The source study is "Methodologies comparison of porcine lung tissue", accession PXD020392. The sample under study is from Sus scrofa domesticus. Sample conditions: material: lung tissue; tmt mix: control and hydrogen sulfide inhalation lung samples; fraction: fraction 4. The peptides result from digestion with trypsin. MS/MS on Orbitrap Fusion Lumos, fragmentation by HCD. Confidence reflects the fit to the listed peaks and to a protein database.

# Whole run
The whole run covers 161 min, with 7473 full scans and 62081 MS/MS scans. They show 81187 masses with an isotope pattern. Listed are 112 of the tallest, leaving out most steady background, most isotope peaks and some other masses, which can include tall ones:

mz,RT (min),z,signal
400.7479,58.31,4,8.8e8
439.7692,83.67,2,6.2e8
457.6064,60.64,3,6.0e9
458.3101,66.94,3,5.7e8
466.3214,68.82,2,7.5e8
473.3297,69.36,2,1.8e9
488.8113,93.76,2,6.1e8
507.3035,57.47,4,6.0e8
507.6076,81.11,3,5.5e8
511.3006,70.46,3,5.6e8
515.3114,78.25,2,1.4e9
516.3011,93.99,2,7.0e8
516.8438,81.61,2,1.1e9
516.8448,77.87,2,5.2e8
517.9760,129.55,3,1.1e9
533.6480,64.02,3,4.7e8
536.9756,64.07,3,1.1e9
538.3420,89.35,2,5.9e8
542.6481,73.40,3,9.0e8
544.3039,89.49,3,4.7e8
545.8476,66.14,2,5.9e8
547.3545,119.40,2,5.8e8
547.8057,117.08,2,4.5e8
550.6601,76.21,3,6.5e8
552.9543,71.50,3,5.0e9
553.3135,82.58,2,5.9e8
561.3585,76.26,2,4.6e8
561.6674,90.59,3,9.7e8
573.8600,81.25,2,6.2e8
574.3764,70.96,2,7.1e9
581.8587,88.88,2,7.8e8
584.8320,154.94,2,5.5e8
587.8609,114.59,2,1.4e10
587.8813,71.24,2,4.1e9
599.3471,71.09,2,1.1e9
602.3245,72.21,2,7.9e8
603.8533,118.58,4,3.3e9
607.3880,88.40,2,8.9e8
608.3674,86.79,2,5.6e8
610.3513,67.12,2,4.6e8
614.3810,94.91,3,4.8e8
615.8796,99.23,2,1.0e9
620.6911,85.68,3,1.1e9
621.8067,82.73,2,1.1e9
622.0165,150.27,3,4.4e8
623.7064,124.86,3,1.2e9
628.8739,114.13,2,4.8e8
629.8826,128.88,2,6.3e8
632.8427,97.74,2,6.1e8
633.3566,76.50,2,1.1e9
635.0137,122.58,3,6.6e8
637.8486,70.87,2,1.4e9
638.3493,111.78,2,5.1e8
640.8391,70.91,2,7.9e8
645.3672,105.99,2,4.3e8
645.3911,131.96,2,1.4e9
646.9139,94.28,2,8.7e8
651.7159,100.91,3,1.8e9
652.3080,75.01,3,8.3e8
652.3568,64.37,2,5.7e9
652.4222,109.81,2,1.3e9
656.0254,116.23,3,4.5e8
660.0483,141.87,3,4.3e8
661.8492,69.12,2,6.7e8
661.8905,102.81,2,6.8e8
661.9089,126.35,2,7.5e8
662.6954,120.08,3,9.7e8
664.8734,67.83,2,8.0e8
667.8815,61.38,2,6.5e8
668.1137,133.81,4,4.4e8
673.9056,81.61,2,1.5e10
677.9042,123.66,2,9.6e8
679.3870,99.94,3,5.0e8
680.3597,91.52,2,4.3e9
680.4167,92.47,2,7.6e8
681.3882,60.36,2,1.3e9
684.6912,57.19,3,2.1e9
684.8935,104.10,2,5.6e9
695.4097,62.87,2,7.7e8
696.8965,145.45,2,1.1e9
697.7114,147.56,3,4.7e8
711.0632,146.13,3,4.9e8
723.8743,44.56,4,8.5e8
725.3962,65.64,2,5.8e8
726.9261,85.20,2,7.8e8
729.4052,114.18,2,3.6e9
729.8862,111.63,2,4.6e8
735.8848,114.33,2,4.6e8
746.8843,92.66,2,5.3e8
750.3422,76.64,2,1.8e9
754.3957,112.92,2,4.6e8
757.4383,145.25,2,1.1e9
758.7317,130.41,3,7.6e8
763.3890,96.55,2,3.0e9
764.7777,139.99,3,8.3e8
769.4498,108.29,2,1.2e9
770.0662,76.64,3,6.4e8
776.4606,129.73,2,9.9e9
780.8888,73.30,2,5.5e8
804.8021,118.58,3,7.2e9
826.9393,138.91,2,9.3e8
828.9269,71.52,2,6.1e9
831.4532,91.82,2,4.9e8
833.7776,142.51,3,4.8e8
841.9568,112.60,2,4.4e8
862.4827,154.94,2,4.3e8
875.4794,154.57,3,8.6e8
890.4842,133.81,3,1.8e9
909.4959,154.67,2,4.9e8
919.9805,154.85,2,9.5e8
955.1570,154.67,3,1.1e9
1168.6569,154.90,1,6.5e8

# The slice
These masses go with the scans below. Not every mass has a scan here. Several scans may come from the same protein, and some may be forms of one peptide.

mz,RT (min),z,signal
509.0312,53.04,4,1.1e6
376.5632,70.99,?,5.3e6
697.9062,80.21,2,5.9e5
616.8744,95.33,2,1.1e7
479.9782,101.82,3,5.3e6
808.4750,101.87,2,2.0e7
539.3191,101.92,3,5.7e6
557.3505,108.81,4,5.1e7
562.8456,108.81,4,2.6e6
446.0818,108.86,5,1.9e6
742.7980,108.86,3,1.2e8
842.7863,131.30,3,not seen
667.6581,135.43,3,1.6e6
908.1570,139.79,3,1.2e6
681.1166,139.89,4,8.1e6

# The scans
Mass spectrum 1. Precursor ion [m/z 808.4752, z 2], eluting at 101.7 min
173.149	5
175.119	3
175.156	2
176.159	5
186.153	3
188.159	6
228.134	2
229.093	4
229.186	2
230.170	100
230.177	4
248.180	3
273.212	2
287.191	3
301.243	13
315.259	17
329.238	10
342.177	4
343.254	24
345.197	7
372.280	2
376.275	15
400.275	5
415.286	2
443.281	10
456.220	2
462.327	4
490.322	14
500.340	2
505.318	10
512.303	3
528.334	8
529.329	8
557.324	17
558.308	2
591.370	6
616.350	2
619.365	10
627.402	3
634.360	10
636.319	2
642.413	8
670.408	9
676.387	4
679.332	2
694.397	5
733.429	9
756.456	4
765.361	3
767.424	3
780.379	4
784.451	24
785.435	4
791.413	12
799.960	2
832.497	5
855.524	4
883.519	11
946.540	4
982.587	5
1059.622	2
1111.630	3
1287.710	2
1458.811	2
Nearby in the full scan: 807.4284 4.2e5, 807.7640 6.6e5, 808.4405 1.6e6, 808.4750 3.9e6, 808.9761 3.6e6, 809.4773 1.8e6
Explained peaks:
376.275 → y1 +K(tmt)
505.318 → y2 +E
634.360 → y3 +E
733.429 → y4 +V
832.497 → y5 +V
946.540 → y6 +N
1059.622 → y7 +L
1287.710 → y9 +NN
329.238 → b1 +(tmt)-V
443.281 → b2 +N
557.324 → b3 +N
670.408 → b4 +L
784.451 → b5 +N
883.519 → b6 +V
982.587 → b7 +V
1111.630 → b8 +E
616.350 → y3-H2O
767.424 → b5-NH3
301.243 → a1
415.286 → a2
529.329 → a3
642.413 → a4
756.456 → a5
855.524 → a6
799.960 → prec-NH3^2
342.177 → int NNL
456.220 → int NNLN
230.170 → whole tag
Candidates, best first:
* (tmt)-VNNLNVVEEK(tmt): 0.99

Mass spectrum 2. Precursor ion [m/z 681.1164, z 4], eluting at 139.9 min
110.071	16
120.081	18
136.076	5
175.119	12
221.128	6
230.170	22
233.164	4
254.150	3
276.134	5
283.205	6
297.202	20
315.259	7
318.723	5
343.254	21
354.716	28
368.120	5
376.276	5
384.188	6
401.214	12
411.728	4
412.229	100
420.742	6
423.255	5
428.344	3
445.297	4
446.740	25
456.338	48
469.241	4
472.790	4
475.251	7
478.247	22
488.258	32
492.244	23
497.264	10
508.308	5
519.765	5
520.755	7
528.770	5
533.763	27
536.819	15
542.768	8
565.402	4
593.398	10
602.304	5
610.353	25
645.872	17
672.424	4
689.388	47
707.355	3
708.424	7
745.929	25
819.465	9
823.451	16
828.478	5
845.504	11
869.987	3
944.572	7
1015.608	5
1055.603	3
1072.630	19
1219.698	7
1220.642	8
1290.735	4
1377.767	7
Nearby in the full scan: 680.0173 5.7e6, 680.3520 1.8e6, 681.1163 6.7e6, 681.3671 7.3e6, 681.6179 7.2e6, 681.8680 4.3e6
Explained peaks:
175.119 → y1 +R
401.214 → y3 +PE
845.504 → y5 +SK(tmt)
423.255 → y5^2
944.572 → y6 +V
472.790 → y6^2
1015.608 → y7 +A
508.308 → y7^2
1072.630 → y8 +G
536.819 → y8^2
1219.698 → y9 +F
610.353 → y9^2
1290.735 → y10 +A
645.872 → y10^2
1377.767 → y11 +S
689.388 → y11^2
745.929 → y12^2 +L
819.465 → y13^2 +F
869.987 → y14^2 +T
343.254 → b1 +(tmt)-I
456.338 → b2 +L
593.398 → b3 +H
297.202 → b3^2
708.424 → b4 +D
354.716 → b4^2
823.451 → b5 +D
412.229 → b5^2
492.244 → b6^2 +C(cam)
542.768 → b7^2 +T
384.188 → y3-NH3
828.478 → y5-NH3
1055.603 → y8-NH3
533.763 → b7-H2O^2
707.355 → b10-H2O^2
315.259 → a1
428.344 → a2
565.402 → a3
276.134 → int AFG
368.120 → int HDD
445.297 → int SK(tmt)
110.071 → imm H
120.081 → imm F
230.170 → whole tag
Candidates, best first:
* (tmt)-ILHDDC(cam)TFLSAFGAVSK(tmt)PER: 0.99

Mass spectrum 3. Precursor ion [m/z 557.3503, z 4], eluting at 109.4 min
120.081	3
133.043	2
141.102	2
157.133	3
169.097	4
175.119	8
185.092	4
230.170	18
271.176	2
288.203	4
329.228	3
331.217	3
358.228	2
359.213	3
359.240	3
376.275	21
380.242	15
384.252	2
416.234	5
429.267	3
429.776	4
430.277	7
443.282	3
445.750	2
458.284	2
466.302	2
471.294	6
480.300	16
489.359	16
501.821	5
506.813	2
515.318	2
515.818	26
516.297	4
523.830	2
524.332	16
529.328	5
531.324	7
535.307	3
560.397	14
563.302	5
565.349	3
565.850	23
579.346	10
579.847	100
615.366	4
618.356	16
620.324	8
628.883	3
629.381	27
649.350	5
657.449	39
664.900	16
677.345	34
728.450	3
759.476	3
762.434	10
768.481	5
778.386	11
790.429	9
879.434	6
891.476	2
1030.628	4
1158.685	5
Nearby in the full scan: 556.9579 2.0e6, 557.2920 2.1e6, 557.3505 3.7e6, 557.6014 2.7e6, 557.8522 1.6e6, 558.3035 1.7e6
Explained peaks:
376.275 → y1 +K(tmt)
489.359 → y2 +L
560.397 → y3 +A
657.449 → y4 +P
329.228 → y4^2
759.476 → b3 +(tmt)-K(tmt)GD
380.242 → b3^2
429.776 → b4^2 +V
480.300 → b5^2 +T
1030.628 → b6 +A
515.818 → b6^2
1158.685 → b7 +Q
579.847 → b7^2
629.381 → b8^2 +V
664.900 → b9^2 +A
768.481 → y5-NH3
471.294 → b5-H2O^2
506.813 → b6-H2O^2
141.102 → int PA-CO
169.097 → int PA
230.170 → whole tag
Candidates, best first:
* (tmt)-K(tmt)GDVTAQVALQPALK(tmt): 0.99
Looks chimeric with: (tmt)-EGFGGLTC(cam)STAAIR, charge 3, m/z 556.96; its peaks: y1 175.119, y2 288.203, y3 359.240, b2 416.234, y4 430.277, y5 531.324, b3 563.302, y6 618.356, b4 620.324, b5 677.345, y7 778.386, b6 790.429, y8 879.434, b7 891.476

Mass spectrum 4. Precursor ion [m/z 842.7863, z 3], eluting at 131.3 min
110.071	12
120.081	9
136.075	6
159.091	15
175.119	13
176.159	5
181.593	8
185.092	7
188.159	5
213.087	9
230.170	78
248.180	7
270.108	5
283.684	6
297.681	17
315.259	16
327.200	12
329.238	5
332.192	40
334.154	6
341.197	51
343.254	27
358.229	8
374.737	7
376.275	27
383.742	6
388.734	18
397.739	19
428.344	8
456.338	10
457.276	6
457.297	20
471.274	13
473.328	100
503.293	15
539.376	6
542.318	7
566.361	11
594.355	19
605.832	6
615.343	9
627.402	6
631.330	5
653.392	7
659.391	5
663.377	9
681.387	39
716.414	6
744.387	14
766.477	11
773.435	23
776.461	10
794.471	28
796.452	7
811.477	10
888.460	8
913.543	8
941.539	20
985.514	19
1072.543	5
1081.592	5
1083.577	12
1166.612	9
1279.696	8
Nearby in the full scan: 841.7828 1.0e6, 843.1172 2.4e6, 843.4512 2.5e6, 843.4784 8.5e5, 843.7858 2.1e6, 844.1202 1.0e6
Explained peaks:
376.275 → y1 +K(tmt)
473.328 → y2 +P
659.391 → y4 +GE
716.414 → y5 +G
773.435 → y6 +G
343.254 → b1 +(tmt)-I
457.297 → b2 +N
594.355 → b3 +H
297.681 → b3^2
681.387 → b4 +S
341.197 → b4^2
794.471 → b5 +I
397.739 → b5^2
941.539 → b6 +F
471.274 → b6^2
663.377 → b4-H2O
332.192 → b4-H2O^2
776.461 → b5-H2O
388.734 → b5-H2O^2
605.832 → b8-H2O^2
315.259 → a1
566.361 → a3
653.392 → a4
766.477 → a5
913.543 → a6
185.092 → int SP
334.154 → int FW
110.071 → imm H
120.081 → imm F
159.091 → imm W
230.170 → whole tag
Candidates, best first:
* (tmt)-INHSIFWTNLSPNGGGEPK(tmt): 0.99

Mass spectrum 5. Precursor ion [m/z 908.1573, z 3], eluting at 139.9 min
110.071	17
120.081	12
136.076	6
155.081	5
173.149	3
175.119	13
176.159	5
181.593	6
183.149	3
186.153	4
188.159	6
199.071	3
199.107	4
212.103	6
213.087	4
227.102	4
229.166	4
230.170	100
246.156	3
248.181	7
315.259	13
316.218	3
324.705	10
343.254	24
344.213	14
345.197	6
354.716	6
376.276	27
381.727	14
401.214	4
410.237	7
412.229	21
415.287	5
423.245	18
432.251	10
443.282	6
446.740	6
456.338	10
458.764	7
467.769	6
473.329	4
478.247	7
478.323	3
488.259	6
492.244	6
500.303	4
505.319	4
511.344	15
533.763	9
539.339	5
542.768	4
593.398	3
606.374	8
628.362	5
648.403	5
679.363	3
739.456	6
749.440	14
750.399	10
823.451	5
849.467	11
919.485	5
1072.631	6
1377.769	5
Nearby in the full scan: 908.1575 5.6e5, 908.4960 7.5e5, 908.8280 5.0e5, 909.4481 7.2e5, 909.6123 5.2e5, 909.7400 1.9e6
Explained peaks:
175.119 → y1 +R
401.214 → y3 +PE
1072.631 → y8
1377.769 → y11 +SAF
343.254 → b1 +(tmt)-I
456.338 → b2 +L
593.398 → b3 +H
354.716 → b4^2 +D
823.451 → b5 +D
412.229 → b5^2
492.244 → b6^2 +C(cam)
542.768 → b7^2 +T
533.763 → b7-H2O^2
315.259 → a1
110.071 → imm H
120.081 → imm F
230.170 → whole tag
Candidates, best first:
* (tmt)-ILHDDC(cam)TFLSAFGAVSK(tmt)PER picked at isotope +1: 0.99

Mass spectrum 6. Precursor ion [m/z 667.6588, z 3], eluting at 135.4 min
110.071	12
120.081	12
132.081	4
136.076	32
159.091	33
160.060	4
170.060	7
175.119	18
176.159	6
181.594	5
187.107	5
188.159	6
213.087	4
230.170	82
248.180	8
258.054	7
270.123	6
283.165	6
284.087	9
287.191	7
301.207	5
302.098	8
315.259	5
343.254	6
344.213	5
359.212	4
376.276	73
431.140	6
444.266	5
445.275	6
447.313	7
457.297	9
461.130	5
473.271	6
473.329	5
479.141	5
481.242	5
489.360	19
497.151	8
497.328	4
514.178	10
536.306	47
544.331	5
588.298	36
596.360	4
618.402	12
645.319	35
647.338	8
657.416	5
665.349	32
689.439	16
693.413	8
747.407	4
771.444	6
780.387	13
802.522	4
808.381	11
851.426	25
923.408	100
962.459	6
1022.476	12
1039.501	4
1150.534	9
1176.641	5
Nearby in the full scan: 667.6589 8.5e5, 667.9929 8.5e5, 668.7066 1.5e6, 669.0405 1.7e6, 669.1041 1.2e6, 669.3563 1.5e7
Explained peaks:
376.276 → y1 +K(tmt)
536.306 → y2 +C(cam)
665.349 → y3 +E
851.426 → y4 +W
287.191 → b1 +(tmt)-G
473.271 → b2 +W
588.298 → b3 +D
645.319 → b4 +G
808.381 → b5 +Y
923.408 → b6 +D
1022.476 → b7 +V
1150.534 → b8 +Q
647.338 → y3-H2O
962.459 → y5-NH3
481.242 → y5-H2O^2
445.275 → a2
780.387 → a5
136.076 → imm Y
159.091 → imm W
230.170 → whole tag
Candidates, best first:
* (tmt)-GWDGYDVQWEC(cam)K(tmt): 0.99

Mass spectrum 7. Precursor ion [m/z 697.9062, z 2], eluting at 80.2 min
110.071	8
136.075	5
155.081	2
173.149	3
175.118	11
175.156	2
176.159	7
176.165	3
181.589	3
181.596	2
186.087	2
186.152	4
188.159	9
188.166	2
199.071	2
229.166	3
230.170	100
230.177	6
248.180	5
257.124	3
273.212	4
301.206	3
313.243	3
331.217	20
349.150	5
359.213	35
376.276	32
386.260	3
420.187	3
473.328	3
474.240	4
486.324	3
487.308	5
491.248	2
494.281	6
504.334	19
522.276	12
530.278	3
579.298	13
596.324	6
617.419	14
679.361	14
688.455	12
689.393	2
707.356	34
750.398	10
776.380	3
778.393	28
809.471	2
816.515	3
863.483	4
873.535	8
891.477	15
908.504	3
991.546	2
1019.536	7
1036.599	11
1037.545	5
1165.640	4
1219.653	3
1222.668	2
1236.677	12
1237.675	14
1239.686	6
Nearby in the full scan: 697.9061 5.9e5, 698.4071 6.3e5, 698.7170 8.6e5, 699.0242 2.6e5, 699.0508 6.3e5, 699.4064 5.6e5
Explained peaks:
376.276 → y1 +K(tmt)
504.334 → y2 +Q
617.419 → y3 +L
688.455 → y4 +A
816.515 → y5 +Q
873.535 → y6 +G
1036.599 → y7 +Y
359.213 → b1 +(tmt)-E
522.276 → b2 +Y
579.298 → b3 +G
707.356 → b4 +Q
778.393 → b5 +A
891.477 → b6 +L
1019.536 → b7 +Q
486.324 → y2-H2O
487.308 → y2-NH3
331.217 → a1
494.281 → a2
679.361 → a4
750.398 → a5
863.483 → a6
991.546 → a7
689.393 → prec-NH3^2
186.087 → int GQ
257.124 → int GQA
349.150 → int YGQ
420.187 → int YGQA
136.075 → imm Y
230.170 → whole tag
Candidates, best first:
* (tmt)-EYGQALQK(tmt): 0.99

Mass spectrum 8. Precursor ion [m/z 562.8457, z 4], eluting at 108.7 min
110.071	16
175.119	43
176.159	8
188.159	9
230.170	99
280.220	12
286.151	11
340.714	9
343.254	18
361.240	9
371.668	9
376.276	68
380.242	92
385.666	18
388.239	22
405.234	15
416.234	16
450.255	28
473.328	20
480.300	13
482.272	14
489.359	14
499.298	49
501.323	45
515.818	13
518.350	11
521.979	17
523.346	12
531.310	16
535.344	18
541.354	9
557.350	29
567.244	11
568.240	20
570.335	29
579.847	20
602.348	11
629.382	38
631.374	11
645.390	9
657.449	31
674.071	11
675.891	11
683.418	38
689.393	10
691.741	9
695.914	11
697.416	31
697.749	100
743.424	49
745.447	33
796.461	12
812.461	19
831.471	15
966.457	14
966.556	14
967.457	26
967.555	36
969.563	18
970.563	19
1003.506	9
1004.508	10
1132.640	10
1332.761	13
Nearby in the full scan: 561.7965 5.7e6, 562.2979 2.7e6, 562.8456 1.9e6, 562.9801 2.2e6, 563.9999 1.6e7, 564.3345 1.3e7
Explained peaks: none
Candidates, best first: unknown

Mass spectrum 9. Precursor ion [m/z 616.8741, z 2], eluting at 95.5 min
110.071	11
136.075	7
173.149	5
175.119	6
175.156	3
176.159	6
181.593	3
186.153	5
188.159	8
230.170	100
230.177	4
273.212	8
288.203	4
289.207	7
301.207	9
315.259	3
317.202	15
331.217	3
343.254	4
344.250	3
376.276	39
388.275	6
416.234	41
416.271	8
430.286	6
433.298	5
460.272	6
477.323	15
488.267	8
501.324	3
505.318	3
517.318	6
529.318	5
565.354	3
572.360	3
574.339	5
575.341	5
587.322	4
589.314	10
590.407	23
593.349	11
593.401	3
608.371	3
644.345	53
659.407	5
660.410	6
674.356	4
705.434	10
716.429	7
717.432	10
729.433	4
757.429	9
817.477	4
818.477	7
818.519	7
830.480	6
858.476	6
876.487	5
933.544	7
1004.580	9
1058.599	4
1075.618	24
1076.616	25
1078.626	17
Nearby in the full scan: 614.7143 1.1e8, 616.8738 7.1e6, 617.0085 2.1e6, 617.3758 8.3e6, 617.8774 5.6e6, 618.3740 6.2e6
Explained peaks:
376.276 → y1 +K(tmt)
659.407 → y3 +PW
716.429 → y4 +G
817.477 → y5 +T
317.202 → b1 +(tmt)-S
416.271 → b2 +V
517.318 → b3 +T
574.339 → b4 +G
289.207 → a1
388.275 → a2
230.170 → whole tag
Candidates, best first:
* (tmt)-SVTGPWK(tmt): 0.98

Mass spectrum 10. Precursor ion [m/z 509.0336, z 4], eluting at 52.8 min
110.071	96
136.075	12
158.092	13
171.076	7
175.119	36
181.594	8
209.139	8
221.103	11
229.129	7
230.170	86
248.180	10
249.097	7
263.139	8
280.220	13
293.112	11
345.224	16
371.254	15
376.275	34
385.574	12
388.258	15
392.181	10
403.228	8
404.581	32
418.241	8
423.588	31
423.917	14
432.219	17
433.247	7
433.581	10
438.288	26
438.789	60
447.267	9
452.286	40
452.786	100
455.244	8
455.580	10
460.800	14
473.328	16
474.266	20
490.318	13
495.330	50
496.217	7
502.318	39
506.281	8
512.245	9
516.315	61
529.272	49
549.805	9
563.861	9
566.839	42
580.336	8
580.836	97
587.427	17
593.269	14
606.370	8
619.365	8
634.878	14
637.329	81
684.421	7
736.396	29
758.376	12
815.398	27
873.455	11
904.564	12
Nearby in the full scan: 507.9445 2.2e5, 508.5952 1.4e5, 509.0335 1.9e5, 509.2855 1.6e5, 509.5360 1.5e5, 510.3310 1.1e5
Explained peaks:
175.119 → y1 +R
345.224 → y3 +VA
474.266 → y4 +E
637.329 → y5 +Y
736.396 → y6 +V
873.455 → y7 +H
587.427 → b1 +(tmt)-K(tmt)
388.258 → b3^2 +TS
452.286 → b4^2 +Q
516.315 → b5^2 +Q
580.836 → b6^2 +E
433.247 → b7^3 +H
158.092 → y1-NH3
229.129 → y2-NH3
392.181 → int VYE
110.071 → imm H
136.075 → imm Y
230.170 → whole tag
433.581 → b7^3+i
Candidates, best first:
* (tmt)-K(tmt)TSQQEHVYEVAR: 0.99

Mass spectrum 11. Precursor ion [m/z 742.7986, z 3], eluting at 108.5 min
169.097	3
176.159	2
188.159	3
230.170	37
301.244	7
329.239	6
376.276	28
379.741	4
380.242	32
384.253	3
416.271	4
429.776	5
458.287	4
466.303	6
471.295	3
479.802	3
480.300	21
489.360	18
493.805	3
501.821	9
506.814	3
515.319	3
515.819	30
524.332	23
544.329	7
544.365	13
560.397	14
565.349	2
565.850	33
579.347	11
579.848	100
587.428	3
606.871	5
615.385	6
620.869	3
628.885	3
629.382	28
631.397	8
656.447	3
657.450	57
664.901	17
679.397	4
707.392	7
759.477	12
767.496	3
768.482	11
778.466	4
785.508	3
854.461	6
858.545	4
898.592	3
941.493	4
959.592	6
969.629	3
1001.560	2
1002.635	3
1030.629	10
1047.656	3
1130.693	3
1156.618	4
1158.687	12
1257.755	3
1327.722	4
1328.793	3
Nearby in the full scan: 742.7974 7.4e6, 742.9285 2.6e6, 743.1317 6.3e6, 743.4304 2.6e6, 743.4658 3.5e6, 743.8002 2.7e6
The same neutral mass as scan 3, in a different charge state. The peaks in common include scan 3's b7, b7^2, b8^2, b9^2, y1, y2, y3 and y4.
Explained peaks:
376.276 → y1 +K(tmt)
489.360 → y2 +L
560.397 → y3 +A
657.450 → y4 +P
785.508 → y5 +Q
898.592 → y6 +L
969.629 → y7 +A
587.428 → b1 +(tmt)-K(tmt)
759.477 → b3 +GD
380.242 → b3^2
858.545 → b4 +V
429.776 → b4^2
959.592 → b5 +T
480.300 → b5^2
1030.629 → b6 +A
515.819 → b6^2
1158.687 → b7 +Q
579.848 → b7^2
1257.755 → b8 +V
629.382 → b8^2
1328.793 → b9 +A
664.901 → b9^2
768.482 → y5-NH3
471.295 → b5-H2O^2
506.814 → b6-H2O^2
620.869 → b8-NH3^2
1002.635 → a6
1130.693 → a7
169.097 → int PA
230.170 → whole tag
Candidates, best first:
* (tmt)-K(tmt)GDVTAQVALQPALK(tmt): 0.99

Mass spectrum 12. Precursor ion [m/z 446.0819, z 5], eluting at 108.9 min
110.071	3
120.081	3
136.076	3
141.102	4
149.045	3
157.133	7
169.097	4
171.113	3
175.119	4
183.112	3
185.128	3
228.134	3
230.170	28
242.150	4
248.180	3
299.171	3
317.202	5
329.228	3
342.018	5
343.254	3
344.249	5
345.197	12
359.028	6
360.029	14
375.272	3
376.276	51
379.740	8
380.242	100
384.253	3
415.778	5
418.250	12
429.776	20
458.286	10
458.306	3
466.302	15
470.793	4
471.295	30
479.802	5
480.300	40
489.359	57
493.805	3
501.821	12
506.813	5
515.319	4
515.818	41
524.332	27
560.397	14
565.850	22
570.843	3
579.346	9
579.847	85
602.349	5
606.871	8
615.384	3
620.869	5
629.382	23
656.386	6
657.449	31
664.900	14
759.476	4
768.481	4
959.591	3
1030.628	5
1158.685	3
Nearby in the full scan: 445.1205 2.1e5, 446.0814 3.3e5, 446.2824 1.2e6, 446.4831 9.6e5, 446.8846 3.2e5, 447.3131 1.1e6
The same neutral mass as scan 11, at another charge and at about the same time. Shared peaks include scan 11's b7, b7^2, b8^2, b9^2, y1, y2, y3 and y4.
Explained peaks:
376.276 → y1 +K(tmt)
489.359 → y2 +L
560.397 → y3 +A
657.449 → y4 +P
329.228 → y4^2
759.476 → b3 +(tmt)-K(tmt)GD
380.242 → b3^2
429.776 → b4^2 +V
959.591 → b5 +T
480.300 → b5^2
1030.628 → b6 +A
515.818 → b6^2
1158.685 → b7 +Q
579.847 → b7^2
629.382 → b8^2 +V
664.900 → b9^2 +A
768.481 → y5-NH3
471.295 → b5-H2O^2
506.813 → b6-H2O^2
570.843 → b7-H2O^2
620.869 → b8-NH3^2
656.386 → b9-NH3^2
141.102 → int PA-CO
157.133 → int AL-CO
169.097 → int PA
171.113 → int VA
185.128 → int AL
228.134 → int QV
242.150 → int LQ
299.171 → int AQV
230.170 → whole tag
Candidates, best first:
* (tmt)-K(tmt)GDVTAQVALQPALK(tmt): 0.99

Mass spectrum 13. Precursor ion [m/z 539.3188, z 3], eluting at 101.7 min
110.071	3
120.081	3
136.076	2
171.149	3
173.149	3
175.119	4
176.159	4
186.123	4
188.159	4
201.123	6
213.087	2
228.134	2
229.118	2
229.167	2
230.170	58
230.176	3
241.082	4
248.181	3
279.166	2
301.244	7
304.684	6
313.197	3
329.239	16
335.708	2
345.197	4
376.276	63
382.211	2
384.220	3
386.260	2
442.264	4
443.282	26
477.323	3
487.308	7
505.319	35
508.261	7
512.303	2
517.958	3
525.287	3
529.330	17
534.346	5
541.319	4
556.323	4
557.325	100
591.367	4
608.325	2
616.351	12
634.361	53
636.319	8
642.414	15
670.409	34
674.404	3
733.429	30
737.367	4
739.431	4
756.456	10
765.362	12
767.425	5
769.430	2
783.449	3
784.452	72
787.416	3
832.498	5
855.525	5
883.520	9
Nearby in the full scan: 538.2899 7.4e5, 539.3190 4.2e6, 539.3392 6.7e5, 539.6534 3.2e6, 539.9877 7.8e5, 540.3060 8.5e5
The same neutral mass as scan 1, in a different charge state and at about the same time. Recurring here: that scan's b4, b5, b6, y1, y2, y3, y4 and y5.
Explained peaks:
376.276 → y1 +K(tmt)
505.319 → y2 +E
634.361 → y3 +E
733.429 → y4 +V
832.498 → y5 +V
329.239 → b1 +(tmt)-V
443.282 → b2 +N
557.325 → b3 +N
670.409 → b4 +L
784.452 → b5 +N
883.520 → b6 +V
487.308 → y2-H2O
616.351 → y3-H2O
767.425 → b5-NH3
301.244 → a1
529.330 → a3
642.414 → a4
756.456 → a5
855.525 → a6
201.123 → int VE-CO
228.134 → int NL
229.118 → int VE
230.170 → whole tag
Candidates, best first:
* (tmt)-VNNLNVVEEK(tmt): 0.99

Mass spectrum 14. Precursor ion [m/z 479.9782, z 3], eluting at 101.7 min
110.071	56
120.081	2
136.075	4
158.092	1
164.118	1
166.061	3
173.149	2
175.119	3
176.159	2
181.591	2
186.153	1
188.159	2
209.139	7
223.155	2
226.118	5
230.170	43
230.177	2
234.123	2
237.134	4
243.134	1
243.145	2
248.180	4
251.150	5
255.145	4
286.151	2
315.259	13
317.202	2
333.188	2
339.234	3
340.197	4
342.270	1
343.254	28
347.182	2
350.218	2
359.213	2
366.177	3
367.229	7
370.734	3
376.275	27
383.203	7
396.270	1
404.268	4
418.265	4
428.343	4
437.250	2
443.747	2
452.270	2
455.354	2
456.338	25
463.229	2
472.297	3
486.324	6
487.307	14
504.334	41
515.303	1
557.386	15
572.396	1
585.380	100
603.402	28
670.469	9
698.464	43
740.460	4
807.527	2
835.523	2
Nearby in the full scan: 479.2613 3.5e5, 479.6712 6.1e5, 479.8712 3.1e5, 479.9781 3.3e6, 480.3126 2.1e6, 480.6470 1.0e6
Explained peaks:
376.275 → y1 +K(tmt)
504.334 → y2 +Q
603.402 → y3 +V
740.460 → y4 +H
370.734 → y4^2
343.254 → b1 +(tmt)-I
456.338 → b2 +I
585.380 → b3 +E
698.464 → b4 +L
835.523 → b5 +H
418.265 → b5^2
486.324 → y2-H2O
487.307 → y2-NH3
315.259 → a1
428.343 → a2
557.386 → a3
670.469 → a4
807.527 → a5
209.139 → int HV-CO
223.155 → int LH-CO
237.134 → int HV
243.134 → int IE
251.150 → int LH
350.218 → int LHV
110.071 → imm H
230.170 → whole tag
Candidates, best first:
* (tmt)-IIELHVQK(tmt): 0.99

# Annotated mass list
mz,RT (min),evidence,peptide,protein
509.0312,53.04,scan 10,(tmt)-K(tmt)TSQQEHVYEVAR,VSIG4
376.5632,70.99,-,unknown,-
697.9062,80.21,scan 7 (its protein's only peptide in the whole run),(tmt)-EYGQALQK(tmt),F-BAR and double SH3 domains protein 1 (A0A8D1MEC2) (rests on one peptide)
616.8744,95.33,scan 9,(tmt)-SVTGPWK(tmt),VSIG4
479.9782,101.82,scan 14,(tmt)-IIELHVQK(tmt),VSIG4
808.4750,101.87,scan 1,(tmt)-VNNLNVVEEK(tmt),SOD2
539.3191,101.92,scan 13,(tmt)-VNNLNVVEEK(tmt),SOD2
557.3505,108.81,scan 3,(tmt)-K(tmt)GDVTAQVALQPALK(tmt),SOD2
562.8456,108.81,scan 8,unknown,-
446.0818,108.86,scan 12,(tmt)-K(tmt)GDVTAQVALQPALK(tmt),SOD2
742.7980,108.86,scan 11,(tmt)-K(tmt)GDVTAQVALQPALK(tmt),SOD2
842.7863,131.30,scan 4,(tmt)-INHSIFWTNLSPNGGGEPK(tmt),SOD2
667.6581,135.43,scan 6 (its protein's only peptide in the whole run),(tmt)-GWDGYDVQWEC(cam)K(tmt),SARAF (rests on one peptide)
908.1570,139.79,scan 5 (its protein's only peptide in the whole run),(tmt)-ILHDDC(cam)TFLSAFGAVSK(tmt)PER picked at isotope +1,ERP44 (rests on one peptide)
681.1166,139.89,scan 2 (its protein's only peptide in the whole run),(tmt)-ILHDDC(cam)TFLSAFGAVSK(tmt)PER,ERP44 (rests on one peptide)

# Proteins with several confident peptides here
- Scans 1, 3, 4, 11, 12 and 13: 3 peptides of Superoxide dismutase [Mn], mitochondrial (SOD2, P28768). These scans cover residues 19-28, 35-49 and 56-74 of its 144 residues.
- Scans 9, 10 and 14: 3 peptides of V-set and immunoglobulin domain containing 4 (VSIG4, A0A4X1VQF8). These scans cover residues 28-34, 130-137 and 309-321 of its 399 residues.